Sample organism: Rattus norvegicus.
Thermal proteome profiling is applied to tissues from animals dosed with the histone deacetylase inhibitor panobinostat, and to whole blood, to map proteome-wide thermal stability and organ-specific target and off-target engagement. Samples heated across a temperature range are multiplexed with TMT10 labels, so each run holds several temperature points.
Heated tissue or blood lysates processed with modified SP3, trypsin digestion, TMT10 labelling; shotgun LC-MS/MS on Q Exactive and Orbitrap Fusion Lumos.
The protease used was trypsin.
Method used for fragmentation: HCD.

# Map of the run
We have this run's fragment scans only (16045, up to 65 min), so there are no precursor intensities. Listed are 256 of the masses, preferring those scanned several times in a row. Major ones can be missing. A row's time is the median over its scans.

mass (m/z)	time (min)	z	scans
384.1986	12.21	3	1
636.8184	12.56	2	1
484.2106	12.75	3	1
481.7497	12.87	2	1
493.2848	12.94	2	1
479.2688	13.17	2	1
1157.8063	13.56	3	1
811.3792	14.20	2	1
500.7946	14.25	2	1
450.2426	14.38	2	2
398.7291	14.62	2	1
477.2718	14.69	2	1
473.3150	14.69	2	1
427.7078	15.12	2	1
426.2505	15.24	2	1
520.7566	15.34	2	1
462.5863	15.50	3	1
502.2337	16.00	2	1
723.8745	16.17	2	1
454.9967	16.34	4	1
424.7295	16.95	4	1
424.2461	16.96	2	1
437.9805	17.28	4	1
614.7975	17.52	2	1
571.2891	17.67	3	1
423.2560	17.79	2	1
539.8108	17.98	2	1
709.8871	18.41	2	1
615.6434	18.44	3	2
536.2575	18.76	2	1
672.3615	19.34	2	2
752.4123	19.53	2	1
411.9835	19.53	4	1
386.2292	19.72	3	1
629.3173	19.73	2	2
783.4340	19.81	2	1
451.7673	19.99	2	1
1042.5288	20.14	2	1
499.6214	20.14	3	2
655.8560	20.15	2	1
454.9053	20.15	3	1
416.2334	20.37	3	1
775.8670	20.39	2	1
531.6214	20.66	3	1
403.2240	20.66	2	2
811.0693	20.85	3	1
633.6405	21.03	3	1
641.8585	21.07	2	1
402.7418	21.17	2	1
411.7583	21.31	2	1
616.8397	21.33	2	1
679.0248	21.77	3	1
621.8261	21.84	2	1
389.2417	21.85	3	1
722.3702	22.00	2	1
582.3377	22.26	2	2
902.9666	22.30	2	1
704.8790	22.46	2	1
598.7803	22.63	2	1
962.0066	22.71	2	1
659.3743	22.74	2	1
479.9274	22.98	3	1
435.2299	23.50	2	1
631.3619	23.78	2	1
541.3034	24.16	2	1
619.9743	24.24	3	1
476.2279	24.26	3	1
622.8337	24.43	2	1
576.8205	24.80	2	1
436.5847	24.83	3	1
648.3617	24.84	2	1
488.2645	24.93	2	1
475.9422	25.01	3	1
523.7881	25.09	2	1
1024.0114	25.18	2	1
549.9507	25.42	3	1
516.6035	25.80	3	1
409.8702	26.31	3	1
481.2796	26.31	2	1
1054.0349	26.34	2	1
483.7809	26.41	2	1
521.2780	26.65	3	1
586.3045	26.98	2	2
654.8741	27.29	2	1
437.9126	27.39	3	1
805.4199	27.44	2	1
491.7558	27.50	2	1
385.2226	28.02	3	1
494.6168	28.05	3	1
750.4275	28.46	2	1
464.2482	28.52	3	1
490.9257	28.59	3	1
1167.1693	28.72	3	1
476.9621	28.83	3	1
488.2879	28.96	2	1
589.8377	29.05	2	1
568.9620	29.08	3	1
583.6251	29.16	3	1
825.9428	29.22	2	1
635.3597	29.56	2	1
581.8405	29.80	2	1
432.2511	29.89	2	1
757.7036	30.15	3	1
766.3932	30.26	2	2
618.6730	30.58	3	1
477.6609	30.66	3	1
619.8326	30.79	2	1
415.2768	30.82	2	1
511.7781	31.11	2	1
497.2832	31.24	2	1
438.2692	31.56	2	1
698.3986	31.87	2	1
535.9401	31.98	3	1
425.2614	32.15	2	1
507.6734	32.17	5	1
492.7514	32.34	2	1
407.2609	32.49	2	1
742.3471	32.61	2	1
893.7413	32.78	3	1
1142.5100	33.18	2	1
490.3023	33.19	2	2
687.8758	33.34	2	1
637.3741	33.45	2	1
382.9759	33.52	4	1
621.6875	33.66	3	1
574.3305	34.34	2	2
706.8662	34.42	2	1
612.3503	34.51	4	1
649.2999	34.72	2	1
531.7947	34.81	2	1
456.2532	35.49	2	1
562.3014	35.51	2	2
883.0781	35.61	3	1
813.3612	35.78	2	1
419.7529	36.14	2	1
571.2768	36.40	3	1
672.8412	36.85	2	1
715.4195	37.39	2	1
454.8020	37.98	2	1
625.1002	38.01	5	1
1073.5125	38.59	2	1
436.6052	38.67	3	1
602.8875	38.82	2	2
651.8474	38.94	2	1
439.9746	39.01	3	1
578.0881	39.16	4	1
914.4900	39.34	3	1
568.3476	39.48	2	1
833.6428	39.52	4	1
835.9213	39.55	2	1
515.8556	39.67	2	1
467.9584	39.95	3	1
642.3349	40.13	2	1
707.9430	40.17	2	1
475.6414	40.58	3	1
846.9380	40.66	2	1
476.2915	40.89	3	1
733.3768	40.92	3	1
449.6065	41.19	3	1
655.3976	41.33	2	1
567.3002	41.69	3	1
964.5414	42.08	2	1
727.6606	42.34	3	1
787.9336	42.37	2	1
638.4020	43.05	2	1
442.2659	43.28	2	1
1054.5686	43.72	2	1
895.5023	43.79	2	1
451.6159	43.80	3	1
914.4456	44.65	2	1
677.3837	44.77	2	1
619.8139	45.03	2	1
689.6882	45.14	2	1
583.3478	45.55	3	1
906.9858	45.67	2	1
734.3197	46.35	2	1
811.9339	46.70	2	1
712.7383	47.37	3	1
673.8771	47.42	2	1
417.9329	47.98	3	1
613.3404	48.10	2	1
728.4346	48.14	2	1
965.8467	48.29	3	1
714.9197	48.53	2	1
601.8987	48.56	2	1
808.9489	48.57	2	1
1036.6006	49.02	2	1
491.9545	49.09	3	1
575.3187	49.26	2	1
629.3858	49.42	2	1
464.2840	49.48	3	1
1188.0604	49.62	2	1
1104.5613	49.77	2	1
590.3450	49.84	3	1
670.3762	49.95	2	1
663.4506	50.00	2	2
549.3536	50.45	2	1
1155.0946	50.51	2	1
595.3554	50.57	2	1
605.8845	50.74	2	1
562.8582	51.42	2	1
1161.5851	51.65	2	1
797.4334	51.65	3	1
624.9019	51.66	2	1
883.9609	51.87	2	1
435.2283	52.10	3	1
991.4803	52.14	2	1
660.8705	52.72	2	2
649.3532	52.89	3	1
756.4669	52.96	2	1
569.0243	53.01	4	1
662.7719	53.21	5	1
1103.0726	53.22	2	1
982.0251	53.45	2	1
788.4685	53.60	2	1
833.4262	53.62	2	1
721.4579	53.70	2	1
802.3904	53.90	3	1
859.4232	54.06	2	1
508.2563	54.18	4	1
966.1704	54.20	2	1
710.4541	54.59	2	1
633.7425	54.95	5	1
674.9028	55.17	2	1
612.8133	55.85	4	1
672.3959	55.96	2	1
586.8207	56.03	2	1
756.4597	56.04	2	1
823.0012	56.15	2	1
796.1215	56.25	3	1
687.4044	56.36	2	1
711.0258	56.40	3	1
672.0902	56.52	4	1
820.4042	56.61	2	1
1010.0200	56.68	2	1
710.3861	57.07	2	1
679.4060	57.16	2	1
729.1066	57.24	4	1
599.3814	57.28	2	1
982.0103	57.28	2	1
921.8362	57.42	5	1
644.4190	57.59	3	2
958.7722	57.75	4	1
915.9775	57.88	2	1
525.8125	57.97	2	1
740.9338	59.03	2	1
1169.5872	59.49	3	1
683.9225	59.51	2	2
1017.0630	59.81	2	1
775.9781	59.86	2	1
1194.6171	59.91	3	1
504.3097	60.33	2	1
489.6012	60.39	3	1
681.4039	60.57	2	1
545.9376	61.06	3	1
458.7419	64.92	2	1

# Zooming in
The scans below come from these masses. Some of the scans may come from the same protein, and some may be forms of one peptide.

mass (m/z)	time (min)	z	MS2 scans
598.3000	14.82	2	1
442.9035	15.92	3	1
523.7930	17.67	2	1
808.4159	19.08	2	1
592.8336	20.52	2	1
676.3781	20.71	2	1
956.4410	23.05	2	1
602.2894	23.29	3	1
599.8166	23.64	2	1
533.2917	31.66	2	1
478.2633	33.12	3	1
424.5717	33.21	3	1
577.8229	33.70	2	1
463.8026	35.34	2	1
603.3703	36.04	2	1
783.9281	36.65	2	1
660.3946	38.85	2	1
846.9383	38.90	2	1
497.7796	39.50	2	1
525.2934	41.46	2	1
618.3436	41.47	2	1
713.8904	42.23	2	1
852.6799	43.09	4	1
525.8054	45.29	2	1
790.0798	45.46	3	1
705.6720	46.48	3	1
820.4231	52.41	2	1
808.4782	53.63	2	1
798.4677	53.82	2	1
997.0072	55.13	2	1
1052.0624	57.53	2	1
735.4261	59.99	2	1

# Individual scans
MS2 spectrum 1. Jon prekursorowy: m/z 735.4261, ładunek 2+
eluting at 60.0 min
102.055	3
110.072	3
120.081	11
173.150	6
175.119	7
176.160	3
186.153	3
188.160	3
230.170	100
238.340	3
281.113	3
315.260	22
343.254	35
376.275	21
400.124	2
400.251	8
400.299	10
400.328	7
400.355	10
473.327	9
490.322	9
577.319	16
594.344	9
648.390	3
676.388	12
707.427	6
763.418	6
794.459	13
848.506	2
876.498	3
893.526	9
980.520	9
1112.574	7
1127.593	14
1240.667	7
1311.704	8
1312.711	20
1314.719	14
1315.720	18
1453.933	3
Peptide candidates: {"[+229.1629]-LFGESLW[+31.9898]K[+229.1629]": "90%"}
Source protein: Interferon alpha/beta receptor 2 (Ifnar2, M0R8H7)
Fragment assignments: 376.275: y1, 594.344: y2, 707.427: y3, 794.459: y4, 980.520: y6, 1127.593: y7, 343.254: b1, 490.322: b2, 676.388: b4, 763.418: b5, 876.498: b6, 577.319: y2-17, 315.260: a1, 648.390: a4, 848.506: a6, 102.055: immonium E, 120.081: immonium F, 230.170: whole tag

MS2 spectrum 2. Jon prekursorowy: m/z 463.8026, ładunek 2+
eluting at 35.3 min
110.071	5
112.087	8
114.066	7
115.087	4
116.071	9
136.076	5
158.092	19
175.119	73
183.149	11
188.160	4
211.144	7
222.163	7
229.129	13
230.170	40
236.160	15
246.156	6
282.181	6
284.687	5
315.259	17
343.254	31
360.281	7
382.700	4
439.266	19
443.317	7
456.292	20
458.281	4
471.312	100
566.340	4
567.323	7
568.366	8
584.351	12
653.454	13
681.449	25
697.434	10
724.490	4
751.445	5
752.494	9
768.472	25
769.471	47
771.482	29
Peptide candidates: {"[+229.1629]-LAGPLAR": "95%"}
Source protein: Smoothelin-like 2 (Smtnl2, D3ZUC1)
Fragment assignments: 175.119: y1, 246.156: y2, 456.292: y4, 584.351: y6, 343.254: b1, 471.312: b3, 568.366: b4, 681.449: b5, 158.092: y1-17, 229.129: y2-17, 439.266: y4-17, 567.323: y6-17, 315.259: a1, 443.317: a3, 653.454: a5, 183.149: PL-28 internal, 211.144: PL internal, 282.181: PLA internal, 112.087: immonium R-17, 230.170: whole tag

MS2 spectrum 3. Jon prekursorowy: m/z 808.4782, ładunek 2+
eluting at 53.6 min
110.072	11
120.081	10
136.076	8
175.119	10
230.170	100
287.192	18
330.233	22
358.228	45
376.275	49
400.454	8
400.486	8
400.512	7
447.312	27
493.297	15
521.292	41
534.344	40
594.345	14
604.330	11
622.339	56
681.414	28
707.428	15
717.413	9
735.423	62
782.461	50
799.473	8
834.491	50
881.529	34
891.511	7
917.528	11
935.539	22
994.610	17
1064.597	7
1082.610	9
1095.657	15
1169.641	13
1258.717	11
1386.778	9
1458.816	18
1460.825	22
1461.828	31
Peptide candidates: {"[+229.1629]-GAYTLVTFSAK[+229.1629]": "99%"}
Source protein: Lysosomal alpha-glucosidase (Gaa, Q6P7A9)
Fragment assignments: 376.275: y1, 447.312: y2, 534.344: y3, 681.414: y4, 782.461: y5, 881.529: y6, 994.610: y7, 1095.657: y8, 1258.717: y9, 287.192: b1, 358.228: b2, 521.292: b3, 622.339: b4, 735.423: b5, 834.491: b6, 935.539: b7, 1082.610: b8, 1169.641: b9, 604.330: b4-18, 717.413: b5-18, 917.528: b7-18, 1064.597: b8-18, 330.233: a2, 493.297: a3, 594.345: a4, 707.428: a5, 799.473: precursor-18^2, 120.081: immonium F, 136.076: immonium Y, 230.170: whole tag

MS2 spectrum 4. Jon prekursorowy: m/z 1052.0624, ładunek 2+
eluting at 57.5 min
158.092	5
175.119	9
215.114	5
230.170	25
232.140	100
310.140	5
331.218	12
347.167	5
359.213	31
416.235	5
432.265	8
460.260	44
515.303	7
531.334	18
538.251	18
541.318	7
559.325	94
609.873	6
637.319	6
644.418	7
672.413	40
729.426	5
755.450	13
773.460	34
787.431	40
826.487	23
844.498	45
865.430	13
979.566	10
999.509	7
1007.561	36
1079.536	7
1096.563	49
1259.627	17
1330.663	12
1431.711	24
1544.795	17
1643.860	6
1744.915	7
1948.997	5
Peptide candidates: {"[+229.1629]-ETVITAYPPDLDVIDGR": "99%"}
Source protein: Tensin 3 (Tns3, A0A8I6A502)
Fragment assignments: 175.119: y1, 232.140: y2, 347.167: y3, 787.431: y7, 999.509: y9, 1096.563: y10, 1259.627: y11, 1330.663: y12, 1431.711: y13, 1744.915: y16, 359.213: b1, 460.260: b2, 559.325: b3, 672.413: b4, 773.460: b5, 844.498: b6, 1007.561: b7, 1544.795: b12, 1643.860: b13, 158.092: y1-17, 215.114: y2-17, 1079.536: y10-17, 541.318: b3-18, 755.450: b5-18, 826.487: b6-18, 331.218: a1, 432.265: a2, 531.334: a3, 644.418: a4, 979.566: a7, 310.140: PPD internal, 538.251: PPDLD internal, 637.319: PPDLDV internal, 230.170: whole tag

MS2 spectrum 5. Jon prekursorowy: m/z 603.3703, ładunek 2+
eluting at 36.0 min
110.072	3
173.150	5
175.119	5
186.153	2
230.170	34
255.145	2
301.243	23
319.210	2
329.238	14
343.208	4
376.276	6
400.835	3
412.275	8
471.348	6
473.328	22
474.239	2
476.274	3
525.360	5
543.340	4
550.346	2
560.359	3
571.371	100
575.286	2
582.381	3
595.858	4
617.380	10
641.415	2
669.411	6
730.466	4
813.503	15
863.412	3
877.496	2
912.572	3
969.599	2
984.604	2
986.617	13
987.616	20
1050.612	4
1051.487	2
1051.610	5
Peptide candidates: {"[+229.1629]-VM[+15.9949]IGSPK[+229.1629]": "99%"}
Source protein: Tensin 3 (Tns3, A0A8I6A502)
Fragment assignments: 376.276: y1, 473.328: y2, 560.359: y3, 617.380: y4, 730.466: y5, 877.496: y6, 329.238: b1, 476.274: b2, 813.503: y6-64, 412.275: b2-64, 525.360: b3-64, 582.381: b4-64, 669.411: b5-64, 301.243: a1, 571.371: precursor-64^2, 230.170: whole tag

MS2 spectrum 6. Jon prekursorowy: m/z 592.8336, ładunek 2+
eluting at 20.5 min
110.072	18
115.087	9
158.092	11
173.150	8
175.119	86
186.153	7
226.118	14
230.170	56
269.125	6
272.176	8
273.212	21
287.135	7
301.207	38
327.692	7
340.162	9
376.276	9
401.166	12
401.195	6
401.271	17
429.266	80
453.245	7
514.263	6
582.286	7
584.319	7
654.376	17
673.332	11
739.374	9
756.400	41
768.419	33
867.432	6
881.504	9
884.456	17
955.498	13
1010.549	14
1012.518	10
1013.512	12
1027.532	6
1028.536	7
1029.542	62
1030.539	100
Peptide candidates: {"[+229.1629]-AQPQNLER": "99%"}
Source protein: UBX domain protein 6 (Ubxn6, A0A0G2K012)
Fragment assignments: 175.119: y1, 756.400: y6, 884.456: y7, 301.207: b1, 429.266: b2, 654.376: b4, 768.419: b5, 881.504: b6, 1010.549: b7, 158.092: y1-17, 287.135: y2-17, 514.263: y4-17, 739.374: y6-17, 867.432: y7-17, 273.212: a1, 401.271: a2, 584.319: precursor-17^2, 226.118: QP internal, 340.162: PQN internal, 453.245: PQNL internal, 582.286: PQNLE internal, 230.170: whole tag

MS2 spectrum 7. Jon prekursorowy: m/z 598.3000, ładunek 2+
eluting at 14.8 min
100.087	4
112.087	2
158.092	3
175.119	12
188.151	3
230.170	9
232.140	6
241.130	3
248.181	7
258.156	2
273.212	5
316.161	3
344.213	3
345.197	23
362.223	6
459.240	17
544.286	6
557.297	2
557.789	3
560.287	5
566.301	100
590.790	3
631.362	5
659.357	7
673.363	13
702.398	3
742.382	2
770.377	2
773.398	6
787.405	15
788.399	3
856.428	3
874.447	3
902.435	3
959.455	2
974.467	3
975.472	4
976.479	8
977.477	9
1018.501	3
Peptide candidates: {"[+229.1629]-N[+0.9840]NTVNTM[+15.9949]R": "60%", "[+229.1629]-NN[+0.9840]TVNTM[+15.9949]R": "35%"}
The peaks do not settle the modification site.
Source protein: Glycogen phosphorylase, liver form (Pygl, P09811) (or a close relative)
Fragment assignments (top candidate): 175.119: y1, 345.197: b1, 459.240: b2, 560.287: b3, 659.357: b4, 773.398: b5, 874.447: b6, 158.092: y1-17, 258.156: y2-64, 673.363: y6-64, 787.405: y7-64, 856.428: b6-18, 631.362: a4, 566.301: precursor-64^2, 112.087: immonium R-17, 230.170: whole tag

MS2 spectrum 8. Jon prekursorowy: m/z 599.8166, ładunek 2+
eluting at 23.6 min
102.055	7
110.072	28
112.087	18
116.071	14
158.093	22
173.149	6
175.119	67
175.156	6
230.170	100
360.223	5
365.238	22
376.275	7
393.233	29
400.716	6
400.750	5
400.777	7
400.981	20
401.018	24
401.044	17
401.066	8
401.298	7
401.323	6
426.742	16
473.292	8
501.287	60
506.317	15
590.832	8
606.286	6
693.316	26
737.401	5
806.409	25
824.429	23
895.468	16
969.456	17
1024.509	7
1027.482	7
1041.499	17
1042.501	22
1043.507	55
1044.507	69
Peptide candidates: {"[+229.1629]-YISGSSAER": "99%"}
Source protein: Rhomboid domain containing 2 (Rhbdd2, D3ZQG3)
Fragment assignments: 175.119: y1, 606.286: y6, 693.316: y7, 806.409: y8, 393.233: b1, 506.317: b2, 737.401: b5, 824.429: b6, 895.468: b7, 1024.509: b8, 158.093: y1-17, 365.238: a1, 102.055: immonium E, 112.087: immonium R-17, 230.170: whole tag

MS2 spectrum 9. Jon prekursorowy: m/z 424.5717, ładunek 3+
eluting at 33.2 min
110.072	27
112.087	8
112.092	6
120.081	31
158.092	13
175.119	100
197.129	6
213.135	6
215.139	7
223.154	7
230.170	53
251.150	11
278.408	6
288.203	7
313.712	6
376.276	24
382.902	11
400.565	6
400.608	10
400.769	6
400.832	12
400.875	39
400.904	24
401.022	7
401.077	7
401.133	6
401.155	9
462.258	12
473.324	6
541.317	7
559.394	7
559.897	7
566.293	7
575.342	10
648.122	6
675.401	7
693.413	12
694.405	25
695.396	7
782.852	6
Peptide candidates: unknown

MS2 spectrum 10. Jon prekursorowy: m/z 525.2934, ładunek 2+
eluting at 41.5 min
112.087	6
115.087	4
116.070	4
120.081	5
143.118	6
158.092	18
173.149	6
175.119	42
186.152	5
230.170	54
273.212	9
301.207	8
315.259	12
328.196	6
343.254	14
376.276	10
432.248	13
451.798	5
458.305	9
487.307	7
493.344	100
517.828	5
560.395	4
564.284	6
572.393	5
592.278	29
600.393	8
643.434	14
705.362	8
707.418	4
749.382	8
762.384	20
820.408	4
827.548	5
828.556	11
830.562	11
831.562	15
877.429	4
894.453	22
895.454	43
Peptide candidates: {"[+229.1629]-AMC[+57.0215]IGLR": "99%"}
Source protein: ADP-ribosylhydrolase ARH1 (Adprh, Q02589)
Fragment assignments: 175.119: y1, 458.305: y4, 749.382: y6, 301.207: b1, 432.248: b2, 592.278: b3, 705.362: b4, 762.384: b5, 158.092: y1-17, 328.196: y3-17, 273.212: a1, 564.284: a3, 112.087: immonium R-17, 230.170: whole tag

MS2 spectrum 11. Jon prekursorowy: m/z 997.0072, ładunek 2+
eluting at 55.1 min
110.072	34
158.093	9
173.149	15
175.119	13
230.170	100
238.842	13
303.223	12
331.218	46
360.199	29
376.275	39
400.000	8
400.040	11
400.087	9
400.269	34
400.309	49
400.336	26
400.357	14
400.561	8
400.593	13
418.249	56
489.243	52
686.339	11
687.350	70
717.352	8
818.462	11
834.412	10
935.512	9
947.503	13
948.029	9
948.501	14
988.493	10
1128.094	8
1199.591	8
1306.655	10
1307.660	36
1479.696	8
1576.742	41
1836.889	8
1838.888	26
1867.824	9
Peptide candidates: {"[+229.1629]-TSPGDFIVTEIDEQGR": "99%"}
Source protein: Pseudouridine synthase 7 like (Pus7l, A0ABK0LC41)
Fragment assignments: 175.119: y1, 360.199: y3, 489.243: y4, 717.352: y6, 1306.655: y11, 331.218: b1, 418.249: b2, 687.350: b5, 834.412: b6, 947.503: b7, 158.093: y1-17, 303.223: a1, 988.493: precursor-17^2, 230.170: whole tag, 948.501: b7 iso1

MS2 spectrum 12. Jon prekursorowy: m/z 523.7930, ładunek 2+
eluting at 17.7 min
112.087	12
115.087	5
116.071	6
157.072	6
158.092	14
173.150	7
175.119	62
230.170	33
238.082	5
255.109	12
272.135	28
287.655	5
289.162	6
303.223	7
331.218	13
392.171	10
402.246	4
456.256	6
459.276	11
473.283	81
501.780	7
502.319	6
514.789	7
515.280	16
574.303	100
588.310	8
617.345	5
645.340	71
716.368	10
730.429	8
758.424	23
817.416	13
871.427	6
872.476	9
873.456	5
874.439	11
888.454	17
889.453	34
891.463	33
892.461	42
Peptide candidates: {"[+229.1629]-TQDAINR": "99%"}
Source protein: DDRGK domain-containing protein 1 (Ddrgk1, D3ZAS9)
Fragment assignments: 175.119: y1, 289.162: y2, 402.246: y3, 473.283: y4, 588.310: y5, 716.368: y6, 331.218: b1, 459.276: b2, 574.303: b3, 645.340: b4, 758.424: b5, 158.092: y1-17, 272.135: y2-17, 456.256: y4-17, 303.223: a1, 617.345: a4, 730.429: a5, 514.789: precursor-18^2, 515.280: precursor-17^2, 112.087: immonium R-17, 230.170: whole tag

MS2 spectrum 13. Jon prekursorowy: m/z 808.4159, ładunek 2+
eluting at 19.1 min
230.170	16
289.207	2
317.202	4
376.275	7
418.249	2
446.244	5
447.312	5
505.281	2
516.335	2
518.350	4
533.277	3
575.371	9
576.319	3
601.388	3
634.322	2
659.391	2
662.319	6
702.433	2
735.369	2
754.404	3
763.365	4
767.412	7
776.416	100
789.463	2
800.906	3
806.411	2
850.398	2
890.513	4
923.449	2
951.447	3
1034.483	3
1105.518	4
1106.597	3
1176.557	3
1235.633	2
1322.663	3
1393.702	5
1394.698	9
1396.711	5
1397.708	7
Peptide candidates: {"[+229.1629]-SESETSTM[+15.9949]AAK[+229.1629]": "99%"}
Source protein: Uncharacterized protein RGD1308601_predicted (Ark2n, A6KMV3)
Fragment assignments: 376.275: y1, 447.312: y2, 518.350: y3, 317.202: b1, 446.244: b2, 533.277: b3, 662.319: b4, 763.365: b5, 850.398: b6, 951.447: b7, 601.388: y4-64, 702.433: y5-64, 789.463: y6-64, 890.513: y7-64, 1235.633: y10-64, 1034.483: b8-64, 1105.518: b9-64, 1176.557: b10-64, 289.207: a1, 418.249: a2, 505.281: a3, 634.322: a4, 735.369: a5, 923.449: a7, 776.416: precursor-64^2, 230.170: whole tag

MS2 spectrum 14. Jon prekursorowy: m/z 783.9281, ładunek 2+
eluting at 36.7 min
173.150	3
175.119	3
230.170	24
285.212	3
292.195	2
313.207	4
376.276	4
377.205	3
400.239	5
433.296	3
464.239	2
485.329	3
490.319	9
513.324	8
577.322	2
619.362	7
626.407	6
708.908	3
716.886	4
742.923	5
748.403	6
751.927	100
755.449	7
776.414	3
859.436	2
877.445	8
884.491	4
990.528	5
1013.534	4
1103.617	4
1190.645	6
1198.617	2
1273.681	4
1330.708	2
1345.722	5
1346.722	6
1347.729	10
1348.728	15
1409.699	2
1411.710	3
Peptide candidates: {"[+229.1629]-M[+15.9949]SLIEEEGGK[+229.1629]": "99%"}
Source protein: Glycogen phosphorylase, liver form (Pygl, P09811)
Fragment assignments: 376.276: y1, 433.296: y2, 490.319: y3, 619.362: y4, 748.403: y5, 877.445: y6, 990.528: y7, 1103.617: y8, 1190.645: y9, 377.205: b1, 464.239: b2, 577.322: b3, 859.436: y6-18, 400.239: b2-64, 513.324: b3-64, 626.407: b4-64, 755.449: b5-64, 884.491: b6-64, 1013.534: b7-64, 751.927: precursor-64^2, 230.170: whole tag

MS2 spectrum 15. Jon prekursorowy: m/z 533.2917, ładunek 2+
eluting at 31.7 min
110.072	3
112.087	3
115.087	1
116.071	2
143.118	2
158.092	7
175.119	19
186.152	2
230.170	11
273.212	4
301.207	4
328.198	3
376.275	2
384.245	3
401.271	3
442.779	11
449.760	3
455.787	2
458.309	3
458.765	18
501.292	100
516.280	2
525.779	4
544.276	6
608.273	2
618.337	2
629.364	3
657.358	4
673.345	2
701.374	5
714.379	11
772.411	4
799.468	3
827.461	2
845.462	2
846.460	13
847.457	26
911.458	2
Relative to scan 10, the neutral mass is about 16.00 Da heavier. The peaks in common include that scan's b1, y1 and y4. Moved by the same mass: scan 10's b3 to 608.273.
Peptide candidates: {"[+229.1629]-AM[+15.9949]C[+57.0215]IGLR": "90%"}
Source protein: ADP-ribosylhydrolase ARH1 (Adprh, Q02589)
Fragment assignments: 175.119: y1, 458.309: y4, 618.337: y5, 301.207: b1, 608.273: b3, 158.092: y1-17, 328.198: y3-17, 701.374: y6-64, 384.245: b2-64, 544.276: b3-64, 657.358: b4-64, 714.379: b5-64, 827.461: b6-64, 273.212: a1, 501.292: precursor-64^2, 112.087: immonium R-17, 230.170: whole tag

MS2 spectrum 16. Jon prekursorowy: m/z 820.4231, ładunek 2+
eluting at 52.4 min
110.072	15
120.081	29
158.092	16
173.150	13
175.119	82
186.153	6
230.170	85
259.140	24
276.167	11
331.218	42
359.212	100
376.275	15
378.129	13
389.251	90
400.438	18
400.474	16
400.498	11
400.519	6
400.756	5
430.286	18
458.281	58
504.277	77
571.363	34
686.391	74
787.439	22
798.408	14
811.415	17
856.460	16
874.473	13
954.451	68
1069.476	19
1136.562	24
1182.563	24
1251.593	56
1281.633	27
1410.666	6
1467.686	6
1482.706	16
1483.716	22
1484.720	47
Peptide candidates: {"[+229.1629]-EVLDTSFDDLTR": "99%"}
Source protein: Ribonuclease P/MRP subunit p38 (Rpp38, A0A8I6ACC6)
Fragment assignments: 175.119: y1, 276.167: y2, 389.251: y3, 504.277: y4, 954.451: y8, 1069.476: y9, 1182.563: y10, 1281.633: y11, 359.212: b1, 458.281: b2, 571.363: b3, 686.391: b4, 787.439: b5, 874.473: b6, 1136.562: b8, 1251.593: b9, 158.092: y1-17, 259.140: y2-17, 856.460: b6-18, 331.218: a1, 430.286: a2, 811.415: precursor-18^2, 378.129: FDD internal, 120.081: immonium F, 230.170: whole tag

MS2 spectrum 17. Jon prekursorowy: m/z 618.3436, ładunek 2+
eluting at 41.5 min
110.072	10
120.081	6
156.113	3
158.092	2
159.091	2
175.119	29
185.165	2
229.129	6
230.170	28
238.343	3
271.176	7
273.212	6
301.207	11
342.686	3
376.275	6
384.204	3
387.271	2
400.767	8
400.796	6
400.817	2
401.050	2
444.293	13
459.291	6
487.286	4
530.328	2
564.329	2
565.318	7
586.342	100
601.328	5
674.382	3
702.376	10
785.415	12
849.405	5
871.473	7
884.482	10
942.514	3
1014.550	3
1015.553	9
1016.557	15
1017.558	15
Peptide candidates: {"[+229.1629]-AWNTM[+15.9949]VLR": "99%"}
Source protein: Glycogen phosphorylase, liver form (Pygl, P09811)
Fragment assignments: 175.119: y1, 387.271: y3, 301.207: b1, 487.286: b2, 601.328: b3, 702.376: b4, 849.405: b5, 158.092: y1-17, 271.176: y2-17, 871.473: y7-64, 785.415: b5-64, 884.482: b6-64, 273.212: a1, 459.291: a2, 674.382: a4, 586.342: precursor-64^2, 159.091: immonium W, 230.170: whole tag

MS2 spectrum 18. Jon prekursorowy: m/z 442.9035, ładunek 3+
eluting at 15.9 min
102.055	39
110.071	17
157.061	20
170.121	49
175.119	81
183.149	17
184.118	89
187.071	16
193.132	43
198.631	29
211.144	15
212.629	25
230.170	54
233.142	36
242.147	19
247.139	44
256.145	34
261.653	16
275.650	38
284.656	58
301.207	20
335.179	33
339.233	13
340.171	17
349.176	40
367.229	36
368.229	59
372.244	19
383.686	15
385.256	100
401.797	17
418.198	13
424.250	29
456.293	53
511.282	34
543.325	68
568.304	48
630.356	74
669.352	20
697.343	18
Peptide candidates: {"[+229.1629]-HGSGESSAPLR": "99%"}
Source protein: Neogenin (Neo1, P97603)
Fragment assignments: 175.119: y1, 385.256: y3, 193.132: y3^2, 456.293: y4, 543.325: y5, 630.356: y6, 367.229: b1, 184.118: b1^2, 424.250: b2, 212.629: b2^2, 511.282: b3, 256.145: b3^2, 568.304: b4, 284.656: b4^2, 697.343: b5, 349.176: b5^2, 368.229: y3-17, 247.139: b3-18^2, 275.650: b4-18^2, 340.171: b5-18^2, 383.686: b6-18^2, 339.233: a1, 669.352: a5, 183.149: PL-28 internal, 187.071: GE internal, 211.144: PL internal, 102.055: immonium E, 110.071: immonium H, 230.170: whole tag

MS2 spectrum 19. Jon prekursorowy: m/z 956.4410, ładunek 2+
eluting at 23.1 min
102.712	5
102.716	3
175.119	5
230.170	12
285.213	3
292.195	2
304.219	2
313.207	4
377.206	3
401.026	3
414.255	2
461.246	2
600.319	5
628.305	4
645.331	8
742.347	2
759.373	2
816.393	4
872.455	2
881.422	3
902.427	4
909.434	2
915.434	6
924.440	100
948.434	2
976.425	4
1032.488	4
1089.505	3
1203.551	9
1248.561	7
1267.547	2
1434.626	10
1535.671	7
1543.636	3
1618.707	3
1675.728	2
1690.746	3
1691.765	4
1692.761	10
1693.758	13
Peptide candidates: {"[+229.1629]-M[+15.9949]TGESEC[+57.0215]LNPSAQSR": "99%"}
Source protein: STE20-like serine/threonine-protein kinase (Slk, O08815)
Fragment assignments: 175.119: y1, 461.246: y4, 645.331: y6, 759.373: y7, 872.455: y8, 1032.488: y9, 1248.561: y11, 1434.626: y13, 1535.671: y14, 377.206: b1, 1267.547: b9, 628.305: y6-17, 742.347: y7-17, 414.255: b2-64, 600.319: b4-64, 816.393: b6-64, 976.425: b7-64, 1089.505: b8-64, 1203.551: b9-64, 924.440: precursor-64^2, 230.170: whole tag

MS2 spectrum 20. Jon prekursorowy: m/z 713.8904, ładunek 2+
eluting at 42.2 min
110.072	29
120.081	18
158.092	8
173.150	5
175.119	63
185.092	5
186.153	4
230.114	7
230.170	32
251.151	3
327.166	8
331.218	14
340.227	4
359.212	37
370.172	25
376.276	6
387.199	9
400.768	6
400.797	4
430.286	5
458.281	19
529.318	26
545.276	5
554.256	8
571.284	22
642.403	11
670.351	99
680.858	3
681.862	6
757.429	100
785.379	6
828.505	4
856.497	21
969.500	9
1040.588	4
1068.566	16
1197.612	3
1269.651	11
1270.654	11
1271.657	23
Peptide candidates: {"[+229.1629]-EVALDVPSPDR": "99%"}
Source protein: Complex I intermediate-associated protein 30, mitochondrial (Ndufaf1, A6HPG9)
Fragment assignments: 175.119: y1, 387.199: y3, 571.284: y5, 670.351: y6, 785.379: y7, 969.500: y9, 1068.566: y10, 359.212: b1, 458.281: b2, 529.318: b3, 642.403: b4, 757.429: b5, 856.497: b6, 1040.588: b8, 158.092: y1-17, 370.172: y3-17, 554.256: y5-17, 327.166: y6-17^2, 331.218: a1, 430.286: a2, 828.505: a6, 185.092: PS internal, 230.170: whole tag

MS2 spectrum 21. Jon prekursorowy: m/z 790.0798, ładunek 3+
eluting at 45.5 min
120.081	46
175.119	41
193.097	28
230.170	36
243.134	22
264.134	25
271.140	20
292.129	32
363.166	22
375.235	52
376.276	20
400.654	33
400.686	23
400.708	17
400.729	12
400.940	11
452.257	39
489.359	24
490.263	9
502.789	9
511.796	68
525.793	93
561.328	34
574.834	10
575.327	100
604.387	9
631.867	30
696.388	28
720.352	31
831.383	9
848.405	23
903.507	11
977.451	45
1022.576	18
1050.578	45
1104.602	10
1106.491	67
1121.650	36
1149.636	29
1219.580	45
Peptide candidates: {"[+229.1629]-RLESTSFVIEEQTEDSIR": "99%"}
Source protein: Interferon alpha/beta receptor 2 (Ifnar2, M0R8H7)
Fragment assignments: 175.119: y1, 375.235: y3, 490.263: y4, 720.352: y6, 848.405: y7, 977.451: y8, 1106.491: y9, 1219.580: y10, 903.507: b6, 452.257: b6^2, 1050.578: b7, 525.793: b7^2, 1149.636: b8, 575.327: b8^2, 631.867: b9^2, 696.388: b10^2, 831.383: y7-17, 1022.576: a7, 1121.650: a8, 243.134: LE internal, 120.081: immonium F, 230.170: whole tag

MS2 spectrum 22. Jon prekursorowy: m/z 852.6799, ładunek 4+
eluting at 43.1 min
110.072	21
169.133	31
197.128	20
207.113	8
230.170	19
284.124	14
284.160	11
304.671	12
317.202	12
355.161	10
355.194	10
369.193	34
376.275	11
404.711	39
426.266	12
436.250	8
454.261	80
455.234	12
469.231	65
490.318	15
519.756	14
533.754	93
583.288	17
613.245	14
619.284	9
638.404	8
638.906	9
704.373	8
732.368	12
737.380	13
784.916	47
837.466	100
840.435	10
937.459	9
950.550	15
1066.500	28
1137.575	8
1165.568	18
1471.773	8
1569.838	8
Peptide candidates: {"[+229.1629]-SHPGEAEEVPVSFDQPPEGTHLPSYNK[+229.1629] with an M+1 precursor": "98%"}
Source protein: RCSD domain containing 1 (Rcsd1, A0A8I5YCC4)
Fragment assignments: 376.275: y1, 490.318: y2, 837.466: y5, 950.550: y6, 1471.773: y11, 784.916: y12^2, 317.202: b1, 454.261: b2, 304.671: b4^2, 737.380: b5, 369.193: b5^2, 404.711: b6^2, 937.459: b7, 469.231: b7^2, 1066.500: b8, 533.754: b8^2, 1165.568: b9, 583.288: b9^2, 840.435: y13-17^2, 436.250: b2-18, 426.266: a2, 1137.575: a9, 169.133: VP-28 internal, 197.128: VP internal, 284.124: PGE internal, 284.160: PVS internal, 355.161: PGEA internal, 613.245: PGEAEE internal, 619.284: PPEGTH internal, 110.072: immonium H, 230.170: whole tag

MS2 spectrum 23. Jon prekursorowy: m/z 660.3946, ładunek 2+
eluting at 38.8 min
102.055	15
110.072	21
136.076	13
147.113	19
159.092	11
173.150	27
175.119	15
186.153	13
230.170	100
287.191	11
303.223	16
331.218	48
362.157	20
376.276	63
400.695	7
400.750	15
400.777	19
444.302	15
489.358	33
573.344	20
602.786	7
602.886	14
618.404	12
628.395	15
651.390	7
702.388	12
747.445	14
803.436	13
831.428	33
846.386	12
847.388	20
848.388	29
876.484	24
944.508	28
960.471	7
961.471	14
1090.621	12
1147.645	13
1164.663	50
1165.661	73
Peptide candidates: {"[+229.1629]-TLEEELK[+229.1629]": "80%", "[+229.1629]-TIEEEIK[+229.1629]": "20%"}
The I/L forms fit the peaks equally well.
Source protein: Pseudouridine synthase 7 like (Pus7l, A0ABK0LC41)
Fragment assignments (top candidate): 376.276: y1, 489.358: y2, 618.404: y3, 747.445: y4, 876.484: y5, 331.218: b1, 444.302: b2, 573.344: b3, 702.388: b4, 831.428: b5, 944.508: b6, 303.223: a1, 803.436: a5, 651.390: precursor-18^2, 102.055: immonium E, 230.170: whole tag

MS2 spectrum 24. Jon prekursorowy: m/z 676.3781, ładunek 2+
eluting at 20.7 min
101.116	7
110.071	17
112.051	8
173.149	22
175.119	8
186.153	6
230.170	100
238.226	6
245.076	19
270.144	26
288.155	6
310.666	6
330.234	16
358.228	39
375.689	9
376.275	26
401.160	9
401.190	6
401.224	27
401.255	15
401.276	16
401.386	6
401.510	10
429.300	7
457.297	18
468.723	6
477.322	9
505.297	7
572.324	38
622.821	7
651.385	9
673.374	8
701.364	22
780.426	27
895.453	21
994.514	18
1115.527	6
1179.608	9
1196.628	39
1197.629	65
Peptide candidates: {"[+229.1629]-QVDESSTK[+229.1629]": "99%"}
Source protein: General transcription and DNA repair factor IIH helicase/translocase subunit XPB (Ercc3, Q4G005)
Fragment assignments: 376.275: y1, 477.322: y2, 651.385: y4, 780.426: y5, 895.453: y6, 994.514: y7, 358.228: b1, 457.297: b2, 572.324: b3, 701.364: b4, 330.234: a1, 429.300: a2, 673.374: a4, 230.170: whole tag

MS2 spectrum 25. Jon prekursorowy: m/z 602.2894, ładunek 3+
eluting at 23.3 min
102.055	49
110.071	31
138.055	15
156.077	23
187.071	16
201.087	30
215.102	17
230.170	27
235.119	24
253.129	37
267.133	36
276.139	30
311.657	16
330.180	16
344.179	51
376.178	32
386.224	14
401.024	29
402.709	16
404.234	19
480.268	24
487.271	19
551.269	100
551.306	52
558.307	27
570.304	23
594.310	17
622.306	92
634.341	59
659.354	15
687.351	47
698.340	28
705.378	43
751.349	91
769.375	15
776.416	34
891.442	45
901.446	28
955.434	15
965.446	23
Peptide candidates: none found

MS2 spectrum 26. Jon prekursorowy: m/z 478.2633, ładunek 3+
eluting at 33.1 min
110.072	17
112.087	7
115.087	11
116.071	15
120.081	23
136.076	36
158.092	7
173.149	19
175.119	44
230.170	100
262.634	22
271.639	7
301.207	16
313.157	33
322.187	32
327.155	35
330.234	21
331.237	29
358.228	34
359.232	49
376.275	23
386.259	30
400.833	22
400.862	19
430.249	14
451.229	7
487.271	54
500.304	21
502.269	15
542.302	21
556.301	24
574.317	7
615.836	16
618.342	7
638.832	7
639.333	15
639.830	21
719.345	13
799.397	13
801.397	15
Peptide candidates: {"[+229.1629]-AEGPLREEFR": "99%"}
Source protein: Receptor tyrosine kinase-like orphan receptor 2 (Ror2, A0ABK0M2Z2)
Fragment assignments: 175.119: y1, 322.187: y2, 451.229: y3, 502.269: y8^2, 301.207: b1, 430.249: b2, 487.271: b3, 556.301: b8^2, 158.092: y1-17, 719.345: y5-17, 112.087: immonium R-17, 120.081: immonium F, 230.170: whole tag

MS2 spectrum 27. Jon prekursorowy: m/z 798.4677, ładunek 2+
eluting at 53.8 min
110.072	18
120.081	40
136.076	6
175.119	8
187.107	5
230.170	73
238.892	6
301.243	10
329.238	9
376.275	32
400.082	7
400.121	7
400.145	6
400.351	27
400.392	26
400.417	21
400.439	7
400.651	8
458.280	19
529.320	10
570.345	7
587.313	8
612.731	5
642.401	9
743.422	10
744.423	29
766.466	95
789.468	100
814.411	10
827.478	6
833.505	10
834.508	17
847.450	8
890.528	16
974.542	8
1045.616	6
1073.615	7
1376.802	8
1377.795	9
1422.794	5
Peptide candidates: {"[+229.1629]-VEALGQFVM[+15.9949]K[+229.1629]": "99%"}
Source protein: Guanine nucleotide-binding protein subunit beta-5 (Gnb5, P62882)
Fragment assignments: 376.275: y1, 329.238: b1, 458.280: b2, 529.320: b3, 642.401: b4, 827.478: b6, 974.542: b7, 1073.615: b8, 833.505: y5-64, 890.528: y6-64, 301.243: a1, 1045.616: a8, 766.466: precursor-64^2, 120.081: immonium F, 230.170: whole tag

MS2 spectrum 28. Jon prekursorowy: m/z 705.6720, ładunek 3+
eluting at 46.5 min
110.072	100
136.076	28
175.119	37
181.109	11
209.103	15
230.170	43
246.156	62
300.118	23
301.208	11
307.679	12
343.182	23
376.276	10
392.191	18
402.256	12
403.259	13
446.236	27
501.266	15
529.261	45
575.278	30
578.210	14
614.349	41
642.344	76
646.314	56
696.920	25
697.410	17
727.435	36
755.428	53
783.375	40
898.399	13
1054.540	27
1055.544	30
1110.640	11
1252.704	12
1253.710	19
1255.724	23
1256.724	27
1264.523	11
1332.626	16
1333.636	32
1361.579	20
Peptide candidates: not identified

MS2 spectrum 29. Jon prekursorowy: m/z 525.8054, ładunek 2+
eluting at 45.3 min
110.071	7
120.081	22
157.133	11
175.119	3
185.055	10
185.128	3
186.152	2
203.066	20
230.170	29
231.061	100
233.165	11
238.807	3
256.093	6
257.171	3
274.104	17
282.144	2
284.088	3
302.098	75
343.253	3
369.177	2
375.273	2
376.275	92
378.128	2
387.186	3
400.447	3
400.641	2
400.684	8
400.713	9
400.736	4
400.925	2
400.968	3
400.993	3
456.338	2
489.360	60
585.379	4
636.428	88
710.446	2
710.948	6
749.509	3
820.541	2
Peptide candidates: {"DDAIFIK[+229.1629]": "98%"}
Source protein: TNF receptor-associated factor (Traf2, B5DFH7)
Fragment assignments: 376.275: y1, 489.360: y2, 636.428: y3, 749.509: y4, 820.541: y5, 231.061: b2, 302.098: b3, 284.088: b3-18, 203.066: a2, 274.104: a3, 157.133: AI-28 internal, 185.128: AI internal, 120.081: immonium F, 230.170: whole tag

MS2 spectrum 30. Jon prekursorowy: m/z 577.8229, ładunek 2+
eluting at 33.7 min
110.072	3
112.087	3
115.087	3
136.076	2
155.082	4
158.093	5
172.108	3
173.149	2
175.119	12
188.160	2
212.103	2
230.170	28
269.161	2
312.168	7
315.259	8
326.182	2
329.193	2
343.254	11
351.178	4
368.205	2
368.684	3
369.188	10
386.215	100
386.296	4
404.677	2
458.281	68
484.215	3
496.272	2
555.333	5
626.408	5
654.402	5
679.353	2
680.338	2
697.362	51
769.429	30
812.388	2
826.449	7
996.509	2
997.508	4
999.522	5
Peptide candidates: {"[+229.1629]-LDPVDGPGR": "99%"}
Source protein: Tensin 3 (Tns3, A0A8I6A502)
Fragment assignments: 175.119: y1, 329.193: y3, 386.215: y4, 697.362: y7, 812.388: y8, 343.254: b1, 458.281: b2, 555.333: b3, 654.402: b4, 769.429: b5, 826.449: b6, 158.093: y1-17, 312.168: y3-17, 368.205: y4-18, 369.188: y4-17, 484.215: y5-17, 679.353: y7-18, 680.338: y7-17, 315.259: a1, 626.408: a4, 155.082: GP internal, 212.103: GPG internal, 112.087: immonium R-17, 230.170: whole tag

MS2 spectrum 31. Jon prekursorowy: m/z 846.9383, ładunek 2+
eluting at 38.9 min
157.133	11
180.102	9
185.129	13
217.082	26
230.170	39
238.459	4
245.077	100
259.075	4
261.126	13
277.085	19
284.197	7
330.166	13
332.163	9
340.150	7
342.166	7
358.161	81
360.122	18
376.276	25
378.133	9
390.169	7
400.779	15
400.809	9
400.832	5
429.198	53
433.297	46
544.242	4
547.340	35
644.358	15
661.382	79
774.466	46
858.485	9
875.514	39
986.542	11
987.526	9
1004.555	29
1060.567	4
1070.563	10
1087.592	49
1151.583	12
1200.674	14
Peptide candidates: {"DEIAIM[+15.9949]ETINNGK[+229.1629]": "99%"}
Source protein: 4-trimethylaminobutyraldehyde dehydrogenase (Aldh9a1, Q9JLJ3)
Fragment assignments: 376.276: y1, 433.297: y2, 547.340: y3, 661.382: y4, 774.466: y5, 875.514: y6, 1004.555: y7, 1151.583: y8, 245.077: b2, 358.161: b3, 429.198: b4, 644.358: y4-17, 858.485: y6-17, 986.542: y7-18, 987.526: y7-17, 1087.592: y8-64, 1200.674: y9-64, 340.150: b3-18, 217.082: a2, 330.166: a3, 157.133: IA-28 internal, 185.129: IA internal, 259.075: M[+15.9949]E-18 internal, 261.126: IM[+15.9949] internal, 277.085: M[+15.9949]E internal, 332.163: AIM[+15.9949] internal, 360.122: M[+15.9949]ET-18 internal, 378.133: M[+15.9949]ET internal, 390.169: IM[+15.9949]E internal, 230.170: whole tag

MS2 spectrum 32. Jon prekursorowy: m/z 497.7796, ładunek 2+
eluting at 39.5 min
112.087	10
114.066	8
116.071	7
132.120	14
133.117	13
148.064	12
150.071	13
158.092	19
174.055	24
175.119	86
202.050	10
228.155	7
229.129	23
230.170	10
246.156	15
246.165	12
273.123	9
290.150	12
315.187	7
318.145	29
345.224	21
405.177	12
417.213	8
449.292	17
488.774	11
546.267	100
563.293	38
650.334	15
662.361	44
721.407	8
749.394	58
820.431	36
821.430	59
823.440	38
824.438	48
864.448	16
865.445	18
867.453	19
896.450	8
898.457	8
Peptide candidates: unknown

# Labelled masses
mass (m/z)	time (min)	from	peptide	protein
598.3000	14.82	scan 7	[+229.1629]-N[+0.9840]NTVNTM[+15.9949]R (site uncertain)	Pygl (or a close relative)
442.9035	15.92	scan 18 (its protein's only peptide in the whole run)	[+229.1629]-HGSGESSAPLR	Neo1 (rests on one peptide)
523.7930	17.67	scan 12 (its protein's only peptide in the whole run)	[+229.1629]-TQDAINR	Ddrgk1 (rests on one peptide)
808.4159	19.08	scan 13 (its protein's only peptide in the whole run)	[+229.1629]-SESETSTM[+15.9949]AAK[+229.1629]	Ark2n (rests on one peptide)
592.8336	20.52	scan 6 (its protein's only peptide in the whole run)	[+229.1629]-AQPQNLER	Ubxn6 (rests on one peptide)
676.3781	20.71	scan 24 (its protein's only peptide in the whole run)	[+229.1629]-QVDESSTK[+229.1629]	Ercc3 (rests on one peptide)
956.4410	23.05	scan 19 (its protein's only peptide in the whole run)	[+229.1629]-M[+15.9949]TGESEC[+57.0215]LNPSAQSR	Slk (rests on one peptide)
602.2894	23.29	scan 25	no label	-
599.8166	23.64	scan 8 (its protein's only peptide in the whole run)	[+229.1629]-YISGSSAER	Rhbdd2 (rests on one peptide)
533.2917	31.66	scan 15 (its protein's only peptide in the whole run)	[+229.1629]-AM[+15.9949]C[+57.0215]IGLR	Adprh (rests on one peptide)
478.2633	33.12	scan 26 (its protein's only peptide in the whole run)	[+229.1629]-AEGPLREEFR	Ror2 (rests on one peptide)
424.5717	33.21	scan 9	no label	-
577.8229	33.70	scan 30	[+229.1629]-LDPVDGPGR	Tns3
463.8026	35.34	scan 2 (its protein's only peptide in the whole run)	[+229.1629]-LAGPLAR	Smtnl2 (rests on one peptide)
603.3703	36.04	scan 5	[+229.1629]-VM[+15.9949]IGSPK[+229.1629]	Tns3
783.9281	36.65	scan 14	[+229.1629]-M[+15.9949]SLIEEEGGK[+229.1629]	Pygl
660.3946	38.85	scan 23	[+229.1629]-TLEEELK[+229.1629] (I or L uncertain)	Pus7l
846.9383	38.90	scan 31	DEIAIM[+15.9949]ETINNGK[+229.1629]	Aldh9a1
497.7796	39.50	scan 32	no label	-
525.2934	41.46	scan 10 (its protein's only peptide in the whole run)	[+229.1629]-AMC[+57.0215]IGLR	Adprh (rests on one peptide)
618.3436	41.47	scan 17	[+229.1629]-AWNTM[+15.9949]VLR	Pygl
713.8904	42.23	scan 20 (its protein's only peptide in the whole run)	[+229.1629]-EVALDVPSPDR	Ndufaf1 (rests on one peptide)
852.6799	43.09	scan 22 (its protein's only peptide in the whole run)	[+229.1629]-SHPGEAEEVPVSFDQPPEGTHLPSYNK[+229.1629] with an M+1 precursor	Rcsd1 (rests on one peptide)
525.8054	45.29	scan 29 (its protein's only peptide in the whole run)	DDAIFIK[+229.1629]	Traf2 (rests on one peptide)
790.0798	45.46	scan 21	[+229.1629]-RLESTSFVIEEQTEDSIR	Ifnar2
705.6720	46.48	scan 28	no label	-
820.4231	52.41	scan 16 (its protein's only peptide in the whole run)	[+229.1629]-EVLDTSFDDLTR	Rpp38 (rests on one peptide)
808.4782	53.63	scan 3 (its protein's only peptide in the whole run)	[+229.1629]-GAYTLVTFSAK[+229.1629]	Gaa (rests on one peptide)
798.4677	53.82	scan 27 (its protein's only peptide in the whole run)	[+229.1629]-VEALGQFVM[+15.9949]K[+229.1629]	Gnb5 (rests on one peptide)
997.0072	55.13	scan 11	[+229.1629]-TSPGDFIVTEIDEQGR	Pus7l
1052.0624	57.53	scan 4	[+229.1629]-ETVITAYPPDLDVIDGR	Tns3
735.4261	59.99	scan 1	[+229.1629]-LFGESLW[+31.9898]K[+229.1629]	Ifnar2

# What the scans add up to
- Scans 1 and 21: 2 peptides of Interferon alpha/beta receptor 2 (Ifnar2, M0R8H7). These scans cover residues 160-185 of its 516 residues.
- Scans 4, 5 and 30: 3 peptides of Tensin 3 (Tns3, A0A8I6A502). These scans cover residues 898-906, 965-981 and 1587-1593 of its 1595 residues.
- Scans 7, 14 and 17: 3 peptides of Glycogen phosphorylase, liver form (Pygl, P09811). These scans cover residues 236-243, 429-438 and 797-804 of its 850 residues. 1 of the peptides could also come from a close relative.
- Scans 11 and 23: 2 peptides of Pseudouridine synthase 7 like (Pus7l, A0ABK0LC41). These scans cover residues 158-173 and 498-504 of its 838 residues.